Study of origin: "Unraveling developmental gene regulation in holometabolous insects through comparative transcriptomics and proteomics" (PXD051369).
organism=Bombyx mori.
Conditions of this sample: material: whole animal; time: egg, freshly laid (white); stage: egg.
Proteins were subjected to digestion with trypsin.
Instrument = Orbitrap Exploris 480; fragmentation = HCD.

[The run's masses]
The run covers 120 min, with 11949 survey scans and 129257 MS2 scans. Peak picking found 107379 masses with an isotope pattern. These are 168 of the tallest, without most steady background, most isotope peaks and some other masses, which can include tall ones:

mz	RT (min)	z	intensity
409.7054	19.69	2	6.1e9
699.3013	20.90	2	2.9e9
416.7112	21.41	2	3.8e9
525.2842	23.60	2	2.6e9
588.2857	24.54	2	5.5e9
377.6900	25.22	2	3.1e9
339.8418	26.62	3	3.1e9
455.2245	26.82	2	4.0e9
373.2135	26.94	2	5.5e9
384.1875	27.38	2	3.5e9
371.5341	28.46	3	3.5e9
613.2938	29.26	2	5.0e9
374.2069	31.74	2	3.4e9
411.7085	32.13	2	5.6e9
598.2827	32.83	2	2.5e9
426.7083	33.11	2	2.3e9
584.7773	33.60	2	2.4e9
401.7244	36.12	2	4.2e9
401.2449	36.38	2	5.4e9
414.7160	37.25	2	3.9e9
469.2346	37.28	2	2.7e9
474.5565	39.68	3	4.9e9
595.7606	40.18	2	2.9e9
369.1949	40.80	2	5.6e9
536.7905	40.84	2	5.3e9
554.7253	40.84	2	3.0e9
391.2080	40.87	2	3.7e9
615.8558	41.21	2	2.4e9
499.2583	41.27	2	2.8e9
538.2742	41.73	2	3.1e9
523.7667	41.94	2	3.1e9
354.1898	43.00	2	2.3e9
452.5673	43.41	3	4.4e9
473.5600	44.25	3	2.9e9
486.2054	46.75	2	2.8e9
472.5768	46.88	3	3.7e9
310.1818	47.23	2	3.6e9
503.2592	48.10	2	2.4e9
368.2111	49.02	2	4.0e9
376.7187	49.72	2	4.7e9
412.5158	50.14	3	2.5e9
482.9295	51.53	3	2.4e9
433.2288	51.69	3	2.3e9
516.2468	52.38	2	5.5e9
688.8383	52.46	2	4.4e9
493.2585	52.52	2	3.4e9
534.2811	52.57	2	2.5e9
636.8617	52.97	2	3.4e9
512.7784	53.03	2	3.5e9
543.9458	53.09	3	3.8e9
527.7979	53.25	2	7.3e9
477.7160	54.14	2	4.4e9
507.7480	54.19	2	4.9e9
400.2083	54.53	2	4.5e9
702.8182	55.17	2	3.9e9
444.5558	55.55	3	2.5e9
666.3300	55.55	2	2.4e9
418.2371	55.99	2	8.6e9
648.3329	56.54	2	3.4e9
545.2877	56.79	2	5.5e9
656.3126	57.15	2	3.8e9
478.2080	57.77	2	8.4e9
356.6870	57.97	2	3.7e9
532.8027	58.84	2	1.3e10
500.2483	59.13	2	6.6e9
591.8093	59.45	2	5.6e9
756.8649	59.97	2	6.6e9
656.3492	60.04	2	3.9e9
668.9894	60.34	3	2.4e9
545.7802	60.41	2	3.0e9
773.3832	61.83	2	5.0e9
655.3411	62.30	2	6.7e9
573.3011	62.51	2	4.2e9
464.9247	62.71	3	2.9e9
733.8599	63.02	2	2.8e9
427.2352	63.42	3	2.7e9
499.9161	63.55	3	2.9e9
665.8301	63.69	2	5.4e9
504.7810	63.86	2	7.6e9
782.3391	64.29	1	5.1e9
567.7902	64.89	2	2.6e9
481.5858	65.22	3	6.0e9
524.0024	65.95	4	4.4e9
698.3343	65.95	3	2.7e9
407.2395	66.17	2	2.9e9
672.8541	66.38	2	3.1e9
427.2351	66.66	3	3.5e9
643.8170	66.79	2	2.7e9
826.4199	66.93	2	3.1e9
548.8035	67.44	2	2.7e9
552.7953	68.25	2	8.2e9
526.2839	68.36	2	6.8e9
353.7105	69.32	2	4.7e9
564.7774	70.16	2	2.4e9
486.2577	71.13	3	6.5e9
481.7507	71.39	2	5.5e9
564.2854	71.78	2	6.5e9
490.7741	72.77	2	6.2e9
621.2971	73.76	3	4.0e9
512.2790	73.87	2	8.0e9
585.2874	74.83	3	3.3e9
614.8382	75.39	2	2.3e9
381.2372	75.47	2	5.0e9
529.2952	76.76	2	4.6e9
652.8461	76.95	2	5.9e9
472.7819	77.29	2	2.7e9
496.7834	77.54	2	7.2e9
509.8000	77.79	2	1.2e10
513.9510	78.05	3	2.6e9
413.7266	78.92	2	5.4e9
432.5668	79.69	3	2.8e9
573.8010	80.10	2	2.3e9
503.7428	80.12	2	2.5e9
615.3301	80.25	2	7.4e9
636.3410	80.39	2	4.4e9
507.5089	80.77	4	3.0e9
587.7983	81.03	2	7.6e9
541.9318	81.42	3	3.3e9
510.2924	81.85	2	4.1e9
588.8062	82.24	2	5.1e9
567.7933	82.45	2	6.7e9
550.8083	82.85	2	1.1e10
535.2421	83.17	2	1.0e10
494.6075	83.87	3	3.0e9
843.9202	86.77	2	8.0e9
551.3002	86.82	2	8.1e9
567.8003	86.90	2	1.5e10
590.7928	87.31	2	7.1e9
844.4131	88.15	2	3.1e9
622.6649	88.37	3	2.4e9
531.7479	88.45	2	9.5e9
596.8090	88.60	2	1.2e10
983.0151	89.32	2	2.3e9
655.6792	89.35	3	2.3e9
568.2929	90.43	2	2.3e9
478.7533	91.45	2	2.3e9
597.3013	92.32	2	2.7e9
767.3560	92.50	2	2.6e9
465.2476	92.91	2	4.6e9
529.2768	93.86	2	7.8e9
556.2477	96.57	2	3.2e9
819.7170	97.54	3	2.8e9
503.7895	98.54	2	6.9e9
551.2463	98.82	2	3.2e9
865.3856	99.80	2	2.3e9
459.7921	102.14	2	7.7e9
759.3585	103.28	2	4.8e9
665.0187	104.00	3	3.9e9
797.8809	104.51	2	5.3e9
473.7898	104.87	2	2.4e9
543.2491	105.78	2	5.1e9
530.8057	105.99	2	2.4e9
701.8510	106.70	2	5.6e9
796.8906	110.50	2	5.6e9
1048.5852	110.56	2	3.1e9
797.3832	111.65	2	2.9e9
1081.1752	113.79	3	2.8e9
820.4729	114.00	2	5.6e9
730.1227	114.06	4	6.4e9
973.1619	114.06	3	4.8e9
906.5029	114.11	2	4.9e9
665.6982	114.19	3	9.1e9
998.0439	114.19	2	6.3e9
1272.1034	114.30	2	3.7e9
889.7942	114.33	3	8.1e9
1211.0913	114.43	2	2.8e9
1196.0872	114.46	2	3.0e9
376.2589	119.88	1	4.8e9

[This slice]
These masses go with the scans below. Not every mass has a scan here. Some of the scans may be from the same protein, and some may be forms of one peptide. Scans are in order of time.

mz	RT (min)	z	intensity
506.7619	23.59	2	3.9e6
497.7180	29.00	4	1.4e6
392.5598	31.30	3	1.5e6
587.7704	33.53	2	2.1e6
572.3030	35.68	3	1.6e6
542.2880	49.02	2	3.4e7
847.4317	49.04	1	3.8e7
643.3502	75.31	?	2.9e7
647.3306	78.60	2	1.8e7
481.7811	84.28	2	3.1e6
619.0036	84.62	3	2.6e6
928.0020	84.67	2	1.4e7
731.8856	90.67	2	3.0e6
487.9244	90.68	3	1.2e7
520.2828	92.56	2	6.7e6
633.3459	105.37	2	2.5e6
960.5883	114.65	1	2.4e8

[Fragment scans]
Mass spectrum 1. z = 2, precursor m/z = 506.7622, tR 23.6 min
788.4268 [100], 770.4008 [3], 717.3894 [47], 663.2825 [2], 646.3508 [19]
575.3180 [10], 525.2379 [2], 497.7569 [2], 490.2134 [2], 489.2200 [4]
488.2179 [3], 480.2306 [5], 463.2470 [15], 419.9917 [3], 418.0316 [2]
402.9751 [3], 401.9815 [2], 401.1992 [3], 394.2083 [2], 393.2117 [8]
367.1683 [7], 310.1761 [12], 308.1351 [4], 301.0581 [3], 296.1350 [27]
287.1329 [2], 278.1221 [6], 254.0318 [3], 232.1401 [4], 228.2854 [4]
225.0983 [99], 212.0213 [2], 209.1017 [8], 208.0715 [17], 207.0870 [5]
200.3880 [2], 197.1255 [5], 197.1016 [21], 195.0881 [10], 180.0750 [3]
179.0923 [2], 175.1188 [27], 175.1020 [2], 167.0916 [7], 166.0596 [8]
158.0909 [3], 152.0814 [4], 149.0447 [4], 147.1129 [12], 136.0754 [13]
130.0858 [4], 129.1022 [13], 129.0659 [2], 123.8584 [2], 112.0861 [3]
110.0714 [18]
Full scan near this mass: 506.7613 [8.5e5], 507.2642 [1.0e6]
Peak annotations: 175.1188 (y1) | 575.3180 (y5) | 646.3508 (y6) | 717.3894 (y7) | 788.4268 (y8) | 463.2470 (y9++) | 225.0983 (b2) | 296.1350 (b3) | 367.1683 (b4) | 525.2379 (b6) | 158.0909 (y1-NH3) | 287.1329 (y2-NH3) | 207.0870 (b2-H2O) | 278.1221 (b3-H2O) | 197.1016 (a2) | 497.7569 (prec-H2O++) | 209.1017 (int. HA) | 110.0714 (immonium H) | 112.0861 (immonium R-NH3)
Assignment: SHAAASLAER
Confidence in the match: very high
Alternatives: none
From: Actin-like protein 6A (101741323, A0A8R1WRV6)

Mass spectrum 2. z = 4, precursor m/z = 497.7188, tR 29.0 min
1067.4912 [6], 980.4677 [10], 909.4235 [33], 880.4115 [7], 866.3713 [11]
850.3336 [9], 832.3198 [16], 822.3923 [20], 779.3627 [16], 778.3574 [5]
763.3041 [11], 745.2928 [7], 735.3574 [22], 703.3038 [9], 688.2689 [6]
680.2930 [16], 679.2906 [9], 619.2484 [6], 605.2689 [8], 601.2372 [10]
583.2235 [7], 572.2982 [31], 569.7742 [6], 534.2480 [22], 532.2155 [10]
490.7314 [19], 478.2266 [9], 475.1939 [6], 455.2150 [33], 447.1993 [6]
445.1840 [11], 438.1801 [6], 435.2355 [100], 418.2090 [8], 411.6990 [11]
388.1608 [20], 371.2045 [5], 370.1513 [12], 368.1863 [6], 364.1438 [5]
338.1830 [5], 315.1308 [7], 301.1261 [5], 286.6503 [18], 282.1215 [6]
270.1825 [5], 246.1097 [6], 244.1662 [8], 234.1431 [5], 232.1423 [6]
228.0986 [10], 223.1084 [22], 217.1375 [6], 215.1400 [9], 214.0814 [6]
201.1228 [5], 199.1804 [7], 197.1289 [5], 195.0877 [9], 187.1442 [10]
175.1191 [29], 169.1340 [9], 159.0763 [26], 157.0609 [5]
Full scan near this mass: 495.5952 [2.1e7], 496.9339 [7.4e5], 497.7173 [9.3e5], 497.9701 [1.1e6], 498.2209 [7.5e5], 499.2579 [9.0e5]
Peak annotations: 175.1191 (y1) | 338.1830 (y2) | 435.2355 (y3) | 572.2982 (y4) | 286.6503 (y4++) | 735.3574 (y5) | 368.1863 (y5++) | 822.3923 (y6) | 411.6990 (y6++) | 909.4235 (y7) | 455.2150 (y7++) | 980.4677 (y8) | 490.7314 (y8++) | 1067.4912 (y9) | 534.2480 (y9++) | 569.7742 (y10++) | 388.1608 (b3) | 445.1840 (b4) | 532.2155 (b5) | 619.2484 (b6) | 763.3041 (b8) | 850.3336 (b9) | 418.2090 (y3-NH3) | 370.1513 (b3-H2O) | 601.2372 (b6-H2O) | 301.1261 (b6-H2O++) | 688.2689 (b7-H2O) | 745.2928 (b8-H2O) | 832.3198 (b9-H2O) | 223.1084 (a2) | 159.0763 (int. SA) | 195.0877 (int. HG) | 228.0986 (int. SAS-H2O) | 246.1097 (int. SAS) | 282.1215 (int. HGS) | 475.1939 (int. SSYH)
Assignment: SYHGSSSGSASASSYHPYR
Confidence in the match: very high
Alternatives: none
From: RRM domain-containing protein (100127018, A0A8R2HPR6)

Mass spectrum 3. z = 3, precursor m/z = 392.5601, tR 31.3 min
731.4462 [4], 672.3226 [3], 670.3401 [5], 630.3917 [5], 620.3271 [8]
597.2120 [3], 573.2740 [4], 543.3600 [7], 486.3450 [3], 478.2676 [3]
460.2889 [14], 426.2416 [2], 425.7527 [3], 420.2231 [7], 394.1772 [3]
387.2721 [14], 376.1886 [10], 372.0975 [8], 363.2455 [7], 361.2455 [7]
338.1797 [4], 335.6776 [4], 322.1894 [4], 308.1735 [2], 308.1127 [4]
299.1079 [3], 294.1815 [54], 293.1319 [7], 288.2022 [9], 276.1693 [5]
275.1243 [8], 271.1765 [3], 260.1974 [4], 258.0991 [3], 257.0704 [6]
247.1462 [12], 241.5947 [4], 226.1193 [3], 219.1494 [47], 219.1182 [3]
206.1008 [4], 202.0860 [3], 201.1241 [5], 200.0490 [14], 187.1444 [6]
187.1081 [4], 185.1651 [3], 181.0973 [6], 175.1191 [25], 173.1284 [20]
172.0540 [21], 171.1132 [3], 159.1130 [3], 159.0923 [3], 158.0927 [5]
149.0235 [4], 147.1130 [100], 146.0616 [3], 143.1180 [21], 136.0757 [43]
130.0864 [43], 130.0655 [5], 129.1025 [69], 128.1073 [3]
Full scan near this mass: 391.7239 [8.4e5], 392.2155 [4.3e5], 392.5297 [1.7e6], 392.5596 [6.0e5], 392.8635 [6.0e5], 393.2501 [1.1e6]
Peak annotations: 175.1191 (y1) | 288.2022 (y2) | 387.2721 (y3) | 486.3450 (y4) | 543.3600 (y5) | 630.3917 (y6) | 731.4462 (y7) | 171.1132 (b2) | 308.1735 (b3) | 158.0927 (y1-NH3) | 271.1765 (y2-NH3) | 425.7527 (y8-H2O++) | 426.2416 (y8-NH3++) | 672.3226 (b7-H2O) | 143.1180 (a2)
Assignment: GLHHTSGVVLR
Confidence in the match: very high
Alternatives: none
From: Amidase domain-containing protein (A0A8R1WNM2)

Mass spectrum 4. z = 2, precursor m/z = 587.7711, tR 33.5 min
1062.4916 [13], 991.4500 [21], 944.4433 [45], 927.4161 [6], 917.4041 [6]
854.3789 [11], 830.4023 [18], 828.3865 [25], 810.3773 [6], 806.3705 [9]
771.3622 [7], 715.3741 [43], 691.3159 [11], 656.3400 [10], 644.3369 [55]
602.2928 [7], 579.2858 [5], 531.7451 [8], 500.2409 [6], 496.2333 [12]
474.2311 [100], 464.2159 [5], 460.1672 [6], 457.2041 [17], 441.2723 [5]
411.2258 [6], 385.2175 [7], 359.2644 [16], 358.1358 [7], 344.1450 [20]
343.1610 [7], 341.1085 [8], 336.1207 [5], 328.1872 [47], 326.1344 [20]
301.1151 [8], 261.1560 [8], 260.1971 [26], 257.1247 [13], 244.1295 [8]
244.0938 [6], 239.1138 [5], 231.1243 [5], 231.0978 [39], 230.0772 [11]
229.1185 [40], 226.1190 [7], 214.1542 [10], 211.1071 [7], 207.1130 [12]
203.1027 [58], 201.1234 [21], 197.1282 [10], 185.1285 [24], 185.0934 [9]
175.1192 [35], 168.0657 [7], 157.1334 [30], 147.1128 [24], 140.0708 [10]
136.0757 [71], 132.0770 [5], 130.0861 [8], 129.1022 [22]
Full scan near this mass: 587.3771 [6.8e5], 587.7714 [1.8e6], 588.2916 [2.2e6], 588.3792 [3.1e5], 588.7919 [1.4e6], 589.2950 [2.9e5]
Peak annotations: 175.1192 (y1) | 474.2311 (y4) | 644.3369 (y6) | 715.3741 (y7) | 830.4023 (y8) | 944.4433 (y9) | 231.0978 (b2) | 460.1672 (b4) | 457.2041 (y4-NH3) | 927.4161 (y9-NH3) | 464.2159 (y9-NH3++) | 203.1027 (a2) | 244.0938 (int. DAG) | 301.1151 (int. NDA) | 358.1358 (int. NDAG)
Assignment: TENDAGIPSDR
Confidence in the match: very high
Alternatives: none
From: palmitoyl-protein hydrolase (A0A8R2QVB4)

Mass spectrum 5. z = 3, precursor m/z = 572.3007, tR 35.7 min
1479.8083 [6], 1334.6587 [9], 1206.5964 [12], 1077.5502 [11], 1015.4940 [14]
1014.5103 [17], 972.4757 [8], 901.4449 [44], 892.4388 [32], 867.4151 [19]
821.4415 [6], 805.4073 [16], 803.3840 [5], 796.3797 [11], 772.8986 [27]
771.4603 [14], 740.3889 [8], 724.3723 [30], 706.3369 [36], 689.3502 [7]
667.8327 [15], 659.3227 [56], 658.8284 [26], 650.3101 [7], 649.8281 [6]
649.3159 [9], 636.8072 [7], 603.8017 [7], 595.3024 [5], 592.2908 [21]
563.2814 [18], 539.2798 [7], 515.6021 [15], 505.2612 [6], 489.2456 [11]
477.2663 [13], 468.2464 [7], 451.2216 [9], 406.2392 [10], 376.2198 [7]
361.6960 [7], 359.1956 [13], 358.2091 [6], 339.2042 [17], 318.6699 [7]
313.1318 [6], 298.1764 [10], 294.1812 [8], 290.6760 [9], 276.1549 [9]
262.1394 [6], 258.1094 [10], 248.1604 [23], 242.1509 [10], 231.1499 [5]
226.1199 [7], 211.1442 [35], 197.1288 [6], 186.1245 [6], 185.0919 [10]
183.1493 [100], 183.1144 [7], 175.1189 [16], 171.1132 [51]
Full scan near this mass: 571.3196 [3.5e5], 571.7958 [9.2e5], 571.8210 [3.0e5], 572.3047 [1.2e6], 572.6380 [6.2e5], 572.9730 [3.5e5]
Peak annotations: 248.1604 (y2) | 376.2198 (y3) | 505.2612 (y4) | 592.2908 (y5) | 706.3369 (y6) | 805.4073 (y7) | 892.4388 (y8) | 1077.5502 (y9) | 539.2798 (y9++) | 1206.5964 (y10) | 603.8017 (y10++) | 1334.6587 (y11) | 667.8327 (y11++) | 724.3723 (y12++) | 772.8986 (y13++) | 515.6021 (y13+++) | 171.1132 (b2) | 358.2091 (y3-H2O) | 359.1956 (y3-NH3) | 658.8284 (y11-H2O++) | 659.3227 (y11-NH3++) | 183.1493 (int. PI-CO) | 197.1288 (int. VP) | 211.1442 (int. PI) | 242.1509 (int. IQ) | 258.1094 (int. QE) | 339.2042 (int. PIQ) | 468.2464 (int. PIQE) | 740.3889 (int. PIQEK[Carbamidomethyl]S)
Assignment: AVPIQEK[Carbamidomethyl]SVNSEQTK
Confidence in the match: high
Alternatives: none
From: SHSP domain-containing protein (101741436, A0A8R1XGB9)

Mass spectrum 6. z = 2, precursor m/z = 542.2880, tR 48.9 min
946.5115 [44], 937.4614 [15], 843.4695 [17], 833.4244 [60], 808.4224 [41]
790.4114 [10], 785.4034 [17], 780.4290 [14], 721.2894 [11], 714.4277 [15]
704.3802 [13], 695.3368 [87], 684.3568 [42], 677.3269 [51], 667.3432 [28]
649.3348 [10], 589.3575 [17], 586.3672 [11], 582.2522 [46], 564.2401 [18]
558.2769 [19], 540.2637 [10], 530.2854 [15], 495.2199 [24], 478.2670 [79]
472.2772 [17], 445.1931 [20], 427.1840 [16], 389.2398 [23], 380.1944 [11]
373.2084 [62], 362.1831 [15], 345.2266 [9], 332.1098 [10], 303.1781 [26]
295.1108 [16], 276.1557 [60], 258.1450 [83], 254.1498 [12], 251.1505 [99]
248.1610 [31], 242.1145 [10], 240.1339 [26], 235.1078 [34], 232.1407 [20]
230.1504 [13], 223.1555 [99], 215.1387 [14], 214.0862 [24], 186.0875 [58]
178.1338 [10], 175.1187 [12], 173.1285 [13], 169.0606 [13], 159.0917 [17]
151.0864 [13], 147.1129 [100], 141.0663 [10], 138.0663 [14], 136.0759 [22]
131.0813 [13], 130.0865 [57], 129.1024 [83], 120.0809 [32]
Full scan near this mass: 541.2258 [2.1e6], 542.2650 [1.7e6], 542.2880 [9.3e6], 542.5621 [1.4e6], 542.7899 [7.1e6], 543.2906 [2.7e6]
Peak annotations: 147.1129 (y1) | 276.1557 (y2) | 373.2084 (y3) | 472.2772 (y4) | 684.3568 (y6) | 785.4034 (y7) | 186.0875 (b2) | 808.4224 (b8) | 937.4614 (b9) | 129.1024 (y1-H2O) | 130.0865 (y1-NH3) | 258.1450 (y2-H2O) | 169.0606 (b2-NH3) | 790.4114 (b8-H2O) | 780.4290 (a8)
Assignment: ANITPDVPEK
Confidence in the match: very high
Alternatives: none
From: palmitoyl-protein hydrolase (A0A8R2QVB4)

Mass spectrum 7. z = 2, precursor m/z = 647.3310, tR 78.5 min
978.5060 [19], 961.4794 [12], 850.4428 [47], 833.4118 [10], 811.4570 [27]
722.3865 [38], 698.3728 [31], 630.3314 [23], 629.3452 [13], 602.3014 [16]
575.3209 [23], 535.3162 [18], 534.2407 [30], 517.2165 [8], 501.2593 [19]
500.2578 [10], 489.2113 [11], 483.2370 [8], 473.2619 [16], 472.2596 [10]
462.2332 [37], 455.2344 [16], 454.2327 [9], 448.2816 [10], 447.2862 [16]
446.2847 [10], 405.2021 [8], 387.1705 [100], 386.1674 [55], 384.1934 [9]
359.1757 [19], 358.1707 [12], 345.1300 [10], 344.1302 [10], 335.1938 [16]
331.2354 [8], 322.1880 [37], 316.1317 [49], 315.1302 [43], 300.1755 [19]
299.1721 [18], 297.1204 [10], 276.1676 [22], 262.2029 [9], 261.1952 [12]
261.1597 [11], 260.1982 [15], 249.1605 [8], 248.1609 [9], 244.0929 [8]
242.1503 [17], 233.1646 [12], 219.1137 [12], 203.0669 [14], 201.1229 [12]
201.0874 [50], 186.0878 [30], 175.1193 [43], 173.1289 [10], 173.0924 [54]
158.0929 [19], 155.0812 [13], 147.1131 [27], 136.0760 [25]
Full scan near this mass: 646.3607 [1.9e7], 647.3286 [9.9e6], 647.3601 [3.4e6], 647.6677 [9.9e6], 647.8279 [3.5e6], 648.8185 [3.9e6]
Peak annotations: 175.1193 (y1) | 276.1676 (y2) | 462.2332 (y4) | 575.3209 (y5) | 722.3865 (y6) | 850.4428 (y7) | 978.5060 (y8) | 203.0669 (b2) | 158.0929 (y1-NH3) | 833.4118 (y7-NH3) | 961.4794 (y8-NH3)
Assignment: SDLQQFIGETR
Confidence in the match: high
Alternatives: none
From: Mucolipin-3 (A0A8R1WLD8)

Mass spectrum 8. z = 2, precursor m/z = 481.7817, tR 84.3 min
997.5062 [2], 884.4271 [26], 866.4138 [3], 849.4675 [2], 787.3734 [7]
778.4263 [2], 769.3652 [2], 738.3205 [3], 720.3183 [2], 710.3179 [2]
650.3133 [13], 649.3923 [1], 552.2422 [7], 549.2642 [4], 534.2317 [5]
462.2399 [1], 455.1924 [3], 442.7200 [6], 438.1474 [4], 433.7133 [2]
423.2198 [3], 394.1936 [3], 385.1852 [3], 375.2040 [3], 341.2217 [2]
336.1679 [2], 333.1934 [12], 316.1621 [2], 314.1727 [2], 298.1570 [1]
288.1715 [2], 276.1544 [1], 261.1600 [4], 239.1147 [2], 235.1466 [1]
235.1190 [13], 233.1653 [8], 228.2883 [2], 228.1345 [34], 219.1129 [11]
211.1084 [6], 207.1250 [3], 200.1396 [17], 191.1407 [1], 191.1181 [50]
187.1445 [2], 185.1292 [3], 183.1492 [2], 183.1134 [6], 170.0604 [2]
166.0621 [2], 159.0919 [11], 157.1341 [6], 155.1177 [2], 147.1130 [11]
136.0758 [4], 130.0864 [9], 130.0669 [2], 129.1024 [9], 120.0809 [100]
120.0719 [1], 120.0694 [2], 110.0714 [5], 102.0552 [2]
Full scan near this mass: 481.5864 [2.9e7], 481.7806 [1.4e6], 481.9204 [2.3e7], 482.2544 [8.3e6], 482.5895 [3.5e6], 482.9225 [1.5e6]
Peak annotations: 147.1130 (y1) | 276.1544 (y2) | 423.2198 (y3) | 649.3923 (y5) | 778.4263 (y6) | 849.4675 (y7) | 185.1292 (b2) | 314.1727 (b3) | 129.1024 (y1-H2O) | 130.0864 (y1-NH3) | 157.1341 (a2) | 102.0552 (immonium E) | 120.0809 (immonium F)
Assignment: LAELIFEK
Confidence in the match: very high
Alternatives: none
From: Actin-like protein 6A (101741323, A0A8R1WRV6)

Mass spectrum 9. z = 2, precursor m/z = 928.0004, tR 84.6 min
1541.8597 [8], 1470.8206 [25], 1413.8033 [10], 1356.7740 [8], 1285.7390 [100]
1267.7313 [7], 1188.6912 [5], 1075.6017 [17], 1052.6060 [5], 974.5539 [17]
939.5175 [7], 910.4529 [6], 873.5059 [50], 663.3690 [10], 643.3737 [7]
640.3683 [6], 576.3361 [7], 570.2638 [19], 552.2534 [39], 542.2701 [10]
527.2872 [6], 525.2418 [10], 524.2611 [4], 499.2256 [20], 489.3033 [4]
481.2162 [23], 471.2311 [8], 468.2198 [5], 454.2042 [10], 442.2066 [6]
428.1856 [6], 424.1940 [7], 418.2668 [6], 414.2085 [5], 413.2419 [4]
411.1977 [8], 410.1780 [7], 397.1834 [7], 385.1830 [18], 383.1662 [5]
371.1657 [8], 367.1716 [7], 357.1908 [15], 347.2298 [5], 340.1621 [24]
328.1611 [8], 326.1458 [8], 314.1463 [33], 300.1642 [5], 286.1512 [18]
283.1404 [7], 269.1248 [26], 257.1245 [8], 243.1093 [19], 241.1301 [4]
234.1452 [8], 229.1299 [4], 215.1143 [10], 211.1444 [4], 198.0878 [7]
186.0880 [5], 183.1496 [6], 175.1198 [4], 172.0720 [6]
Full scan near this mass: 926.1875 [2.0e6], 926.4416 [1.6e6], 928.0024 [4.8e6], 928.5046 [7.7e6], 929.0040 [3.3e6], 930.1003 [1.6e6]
Peak annotations: 234.1452 (y2) | 347.2298 (y3) | 418.2668 (y4) | 489.3033 (y5) | 576.3361 (y6) | 663.3690 (y7) | 873.5059 (y9) | 974.5539 (y10) | 1075.6017 (y11) | 1188.6912 (y12) | 1285.7390 (y13) | 643.3737 (y13++) | 1356.7740 (y14) | 1413.8033 (y15) | 1470.8206 (y16) | 1541.8597 (y17) | 172.0720 (b3) | 243.1093 (b4) | 314.1463 (b5) | 385.1830 (b6) | 442.2066 (b7) | 499.2256 (b8) | 570.2638 (b9) | 1267.7313 (y13-H2O) | 367.1716 (b6-H2O) | 424.1940 (b7-H2O) | 481.2162 (b8-H2O) | 552.2534 (b9-H2O) | 215.1143 (a4) | 286.1512 (a5) | 357.1908 (a6) | 414.2085 (a7) | 471.2311 (a8) | 542.2701 (a9) | 183.1496 (int. PL-CO) | 186.0880 (int. GGA) | 211.1444 (int. PL) | 257.1245 (int. GGAA) | 283.1404 (int. GGAP) | 413.2419 (int. PLTT) | 527.2872 (int. PLSSAA)
Assignment: GGGAAAGGAPLTTPLSSAALSK
Confidence in the match: very high
Alternatives: none
From: RRM domain-containing protein (100127018, A0A8R2HPR6)

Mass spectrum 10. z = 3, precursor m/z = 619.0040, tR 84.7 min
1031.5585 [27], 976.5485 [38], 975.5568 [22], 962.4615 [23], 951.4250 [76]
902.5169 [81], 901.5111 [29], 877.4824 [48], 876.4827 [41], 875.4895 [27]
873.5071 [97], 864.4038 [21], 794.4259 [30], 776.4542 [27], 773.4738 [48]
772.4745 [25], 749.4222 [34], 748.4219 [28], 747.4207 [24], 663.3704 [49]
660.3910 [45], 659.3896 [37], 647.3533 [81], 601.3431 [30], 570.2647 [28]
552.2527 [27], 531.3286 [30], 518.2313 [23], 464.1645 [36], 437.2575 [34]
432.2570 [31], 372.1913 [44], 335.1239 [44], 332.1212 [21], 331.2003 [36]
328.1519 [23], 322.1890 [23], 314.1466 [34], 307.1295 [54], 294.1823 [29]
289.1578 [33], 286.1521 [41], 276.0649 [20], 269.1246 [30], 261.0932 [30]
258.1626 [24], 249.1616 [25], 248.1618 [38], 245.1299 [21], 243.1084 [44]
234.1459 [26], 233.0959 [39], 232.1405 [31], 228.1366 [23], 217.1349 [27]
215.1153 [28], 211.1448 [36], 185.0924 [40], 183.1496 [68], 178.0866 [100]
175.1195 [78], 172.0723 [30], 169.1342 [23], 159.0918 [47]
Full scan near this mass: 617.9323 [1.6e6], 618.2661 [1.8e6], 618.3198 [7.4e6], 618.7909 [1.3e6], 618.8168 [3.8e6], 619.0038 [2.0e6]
Same neutral mass as scan 9, at another charge and at about the same time. The peaks in common include that scan's b3, b4, b5, b9, y2, y7 and y9.
Peak annotations: 234.1459 (y2) | 663.3704 (y7) | 776.4542 (y8) | 873.5071 (y9) | 437.2575 (y9++) | 172.0723 (b3) | 243.1084 (b4) | 314.1466 (b5) | 570.2647 (b9) | 552.2527 (b9-H2O) | 215.1153 (a4) | 286.1521 (a5)
Assignment: GGGAAAGGAPLTTPLSSAALSK
Confidence in the match: high
Alternatives: none
From: RRM domain-containing protein (100127018, A0A8R2HPR6)

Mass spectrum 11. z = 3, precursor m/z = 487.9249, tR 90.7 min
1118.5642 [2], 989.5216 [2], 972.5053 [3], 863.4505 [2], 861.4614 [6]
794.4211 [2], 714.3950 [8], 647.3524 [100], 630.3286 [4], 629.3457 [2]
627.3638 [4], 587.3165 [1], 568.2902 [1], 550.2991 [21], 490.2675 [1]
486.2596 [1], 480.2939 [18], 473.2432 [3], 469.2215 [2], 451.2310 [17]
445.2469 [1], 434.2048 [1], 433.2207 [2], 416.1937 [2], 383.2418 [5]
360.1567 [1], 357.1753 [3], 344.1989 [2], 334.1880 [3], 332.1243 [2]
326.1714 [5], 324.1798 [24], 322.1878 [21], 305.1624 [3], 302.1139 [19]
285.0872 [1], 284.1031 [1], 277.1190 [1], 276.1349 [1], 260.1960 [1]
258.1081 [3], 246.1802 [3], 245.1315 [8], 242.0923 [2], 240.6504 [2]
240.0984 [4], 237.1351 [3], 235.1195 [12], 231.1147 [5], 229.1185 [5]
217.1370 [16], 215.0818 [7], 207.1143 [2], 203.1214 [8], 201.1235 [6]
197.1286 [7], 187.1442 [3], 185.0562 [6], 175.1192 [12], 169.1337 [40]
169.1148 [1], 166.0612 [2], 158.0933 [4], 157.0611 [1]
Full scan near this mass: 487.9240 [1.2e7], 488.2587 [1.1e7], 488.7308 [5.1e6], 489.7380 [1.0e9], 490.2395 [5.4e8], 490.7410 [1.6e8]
Peak annotations: 246.1802 (y2) | 383.2418 (y3) | 480.2939 (y4) | 240.6504 (y4++) | 627.3638 (y5) | 714.3950 (y6) | 861.4614 (y7) | 989.5216 (y8) | 1118.5642 (y9) | 245.1315 (b2) | 344.1989 (b3) | 473.2432 (b4) | 486.2596 (y8-H2O++) | 217.1370 (a2) | 445.2469 (a4)
Assignment: LMVEQFSFPHVK
Confidence in the match: very high
Alternatives: none
From: palmitoyl-protein hydrolase (A0A8R2QVB4)

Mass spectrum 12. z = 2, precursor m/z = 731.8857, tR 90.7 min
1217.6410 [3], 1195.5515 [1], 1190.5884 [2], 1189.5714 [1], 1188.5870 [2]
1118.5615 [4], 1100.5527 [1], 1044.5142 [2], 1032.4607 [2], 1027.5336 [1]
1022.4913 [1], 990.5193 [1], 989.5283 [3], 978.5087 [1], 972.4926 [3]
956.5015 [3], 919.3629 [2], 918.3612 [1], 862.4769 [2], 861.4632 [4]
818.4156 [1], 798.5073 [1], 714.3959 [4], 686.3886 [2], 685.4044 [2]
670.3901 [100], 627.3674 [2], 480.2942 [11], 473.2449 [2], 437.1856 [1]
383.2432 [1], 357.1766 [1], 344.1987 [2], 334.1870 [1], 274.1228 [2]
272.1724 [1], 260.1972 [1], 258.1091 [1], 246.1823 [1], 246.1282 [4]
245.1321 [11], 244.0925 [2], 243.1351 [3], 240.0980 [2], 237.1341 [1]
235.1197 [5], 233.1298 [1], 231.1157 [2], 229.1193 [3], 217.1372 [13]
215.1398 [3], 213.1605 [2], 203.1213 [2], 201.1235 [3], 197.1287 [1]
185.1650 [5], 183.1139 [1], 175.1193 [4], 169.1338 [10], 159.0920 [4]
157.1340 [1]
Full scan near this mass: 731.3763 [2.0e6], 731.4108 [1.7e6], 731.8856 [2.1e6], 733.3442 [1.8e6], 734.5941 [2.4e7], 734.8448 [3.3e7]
Peak annotations: 246.1823 (y2) | 383.2432 (y3) | 480.2942 (y4) | 627.3674 (y5) | 714.3959 (y6) | 861.4632 (y7) | 989.5283 (y8) | 1118.5615 (y9) | 1217.6410 (y10) | 245.1321 (b2) | 344.1987 (b3) | 473.2449 (b4) | 972.4926 (y8-NH3) | 1100.5527 (y9-H2O) | 217.1372 (a2) | 334.1870 (int. PHV) | 357.1766 (int. VEQ)
Assignment: LMVEQFSFPHVK as its M+1 isotope
Confidence in the match: very high
Alternatives: none
From: palmitoyl-protein hydrolase (A0A8R2QVB4)

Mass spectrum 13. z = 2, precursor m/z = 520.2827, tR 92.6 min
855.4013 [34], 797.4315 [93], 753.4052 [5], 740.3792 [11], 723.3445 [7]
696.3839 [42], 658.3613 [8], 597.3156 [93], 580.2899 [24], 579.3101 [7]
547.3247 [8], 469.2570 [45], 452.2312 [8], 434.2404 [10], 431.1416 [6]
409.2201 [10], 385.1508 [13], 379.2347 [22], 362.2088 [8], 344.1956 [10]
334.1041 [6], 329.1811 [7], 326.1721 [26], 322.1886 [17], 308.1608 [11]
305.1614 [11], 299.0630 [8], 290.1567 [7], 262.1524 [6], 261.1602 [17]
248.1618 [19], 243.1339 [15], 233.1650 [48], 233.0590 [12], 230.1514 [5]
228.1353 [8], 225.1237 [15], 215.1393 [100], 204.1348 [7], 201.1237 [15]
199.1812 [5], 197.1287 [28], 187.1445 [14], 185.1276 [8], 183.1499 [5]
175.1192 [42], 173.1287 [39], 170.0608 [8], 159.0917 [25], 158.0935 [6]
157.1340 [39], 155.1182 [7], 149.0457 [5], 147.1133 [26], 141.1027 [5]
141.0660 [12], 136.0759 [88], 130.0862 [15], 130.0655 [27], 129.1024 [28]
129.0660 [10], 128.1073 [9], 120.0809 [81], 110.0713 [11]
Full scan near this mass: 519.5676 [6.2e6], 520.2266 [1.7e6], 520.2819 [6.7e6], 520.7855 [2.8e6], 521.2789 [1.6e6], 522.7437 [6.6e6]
Peak annotations: 175.1192 (y1) | 322.1886 (y2) | 469.2570 (y3) | 597.3156 (y4) | 696.3839 (y5) | 797.4315 (y6) | 243.1339 (b2) | 158.0935 (y1-NH3) | 305.1614 (y2-NH3) | 452.2312 (y3-NH3) | 580.2899 (y4-NH3) | 225.1237 (b2-H2O) | 326.1721 (b3-H2O) | 215.1393 (a2) | 173.1287 (int. TV-CO) | 201.1237 (int. TV) | 228.1353 (int. VQ) | 329.1811 (int. TVQ) | 120.0809 (immonium F)
Assignment: ELTVQFFR
Confidence in the match: very high
Alternatives: none
From: Mucolipin-3 (A0A8R1WLD8)

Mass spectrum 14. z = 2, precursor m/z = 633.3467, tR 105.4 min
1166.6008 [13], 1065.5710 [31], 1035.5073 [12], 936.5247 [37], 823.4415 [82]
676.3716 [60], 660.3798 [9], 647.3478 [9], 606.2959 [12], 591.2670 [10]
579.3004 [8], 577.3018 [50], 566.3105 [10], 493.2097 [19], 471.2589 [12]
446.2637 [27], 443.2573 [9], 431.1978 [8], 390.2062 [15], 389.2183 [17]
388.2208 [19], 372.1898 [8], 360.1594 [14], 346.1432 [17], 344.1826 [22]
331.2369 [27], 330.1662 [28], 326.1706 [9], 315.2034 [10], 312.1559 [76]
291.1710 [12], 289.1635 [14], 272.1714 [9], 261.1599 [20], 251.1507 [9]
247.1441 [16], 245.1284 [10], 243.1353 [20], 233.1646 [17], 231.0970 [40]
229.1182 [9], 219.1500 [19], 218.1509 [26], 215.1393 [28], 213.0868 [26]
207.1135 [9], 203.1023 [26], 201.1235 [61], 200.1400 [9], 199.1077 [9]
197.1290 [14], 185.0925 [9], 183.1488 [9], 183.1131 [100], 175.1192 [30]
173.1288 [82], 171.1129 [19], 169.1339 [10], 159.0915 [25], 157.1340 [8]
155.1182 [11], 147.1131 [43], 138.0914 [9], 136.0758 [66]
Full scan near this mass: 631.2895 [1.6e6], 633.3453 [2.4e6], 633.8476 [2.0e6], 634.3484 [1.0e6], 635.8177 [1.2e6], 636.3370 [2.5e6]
Peak annotations: 147.1131 (y1) | 218.1509 (y2) | 331.2369 (y3) | 446.2637 (y4) | 577.3018 (y5) | 676.3716 (y6) | 823.4415 (y7) | 936.5247 (y8) | 1065.5710 (y9) | 1166.6008 (y10) | 201.1235 (b2) | 330.1662 (b3) | 443.2573 (b4) | 200.1400 (y2-H2O) | 183.1131 (b2-H2O) | 312.1559 (b3-H2O) | 173.1288 (a2) | 203.1023 (int. TE-CO) | 213.0868 (int. TE-H2O) | 215.1393 (int. EL-CO) | 219.1500 (int. FV-CO) | 229.1182 (int. DL) | 231.0970 (int. TE) | 233.1646 (int. LF-CO) | 243.1353 (int. EL) | 247.1441 (int. FV) | 261.1599 (int. LF) | 326.1706 (int. TEL-H2O) | 344.1826 (int. TEL) | 346.1432 (int. VMD) | 360.1594 (int. MDL) | 372.1898 (int. ELF-H2O) | 390.2062 (int. ELF) | 431.1978 (int. MDLA) | 493.2097 (int. FVMD)
Assignment: VTELFVMDLAK
Confidence in the match: very high
Alternatives: none
From: Chromatin accessibility complex protein 1 (101740858, A0A8R1WHZ7)

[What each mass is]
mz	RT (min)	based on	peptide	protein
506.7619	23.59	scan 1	SHAAASLAER	Actin-like protein 6A (A0A8R1WRV6)
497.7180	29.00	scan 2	SYHGSSSGSASASSYHPYR	RRM domain-containing protein (A0A8R2HPR6)
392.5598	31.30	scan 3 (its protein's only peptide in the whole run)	GLHHTSGVVLR	Amidase domain-containing protein (A0A8R1WNM2) (rests on one peptide)
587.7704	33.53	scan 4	TENDAGIPSDR	palmitoyl-protein hydrolase (A0A8R2QVB4)
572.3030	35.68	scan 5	AVPIQEK[Carbamidomethyl]SVNSEQTK	SHSP domain-containing protein (A0A8R1XGB9)
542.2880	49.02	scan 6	ANITPDVPEK	palmitoyl-protein hydrolase (A0A8R2QVB4)
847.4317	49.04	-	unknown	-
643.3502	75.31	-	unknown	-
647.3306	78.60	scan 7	SDLQQFIGETR	Mucolipin-3 (A0A8R1WLD8)
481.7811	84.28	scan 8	LAELIFEK	Actin-like protein 6A (A0A8R1WRV6)
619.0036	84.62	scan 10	GGGAAAGGAPLTTPLSSAALSK	RRM domain-containing protein (A0A8R2HPR6)
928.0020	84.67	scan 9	GGGAAAGGAPLTTPLSSAALSK	RRM domain-containing protein (A0A8R2HPR6)
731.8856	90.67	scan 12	LMVEQFSFPHVK as its M+1 isotope	palmitoyl-protein hydrolase (A0A8R2QVB4)
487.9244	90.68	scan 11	LMVEQFSFPHVK	palmitoyl-protein hydrolase (A0A8R2QVB4)
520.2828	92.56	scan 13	ELTVQFFR	Mucolipin-3 (A0A8R1WLD8)
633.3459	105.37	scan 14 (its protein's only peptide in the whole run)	VTELFVMDLAK	Chromatin accessibility complex protein 1 (A0A8R1WHZ7) (rests on one peptide)
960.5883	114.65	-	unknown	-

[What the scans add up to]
- Scans 1 and 8: 2 peptides of Actin-like protein 6A (101741323, A0A8R1WRV6). These scans cover residues 145-152 and 379-388 of its 428 residues.
- Scans 2, 9 and 10: 2 peptides of RRM domain-containing protein (100127018, A0A8R2HPR6). These scans cover residues 357-378 and 496-514 of its 515 residues.
- Scans 4, 6, 11 and 12: 3 peptides of palmitoyl-protein hydrolase (A0A8R2QVB4). These scans cover residues 40-51, 77-86 and 103-113 of its 229 residues.
- Scans 7 and 13: 2 peptides of Mucolipin-3 (A0A8R1WLD8). These scans cover residues 337-344 and 543-553 of its 600 residues.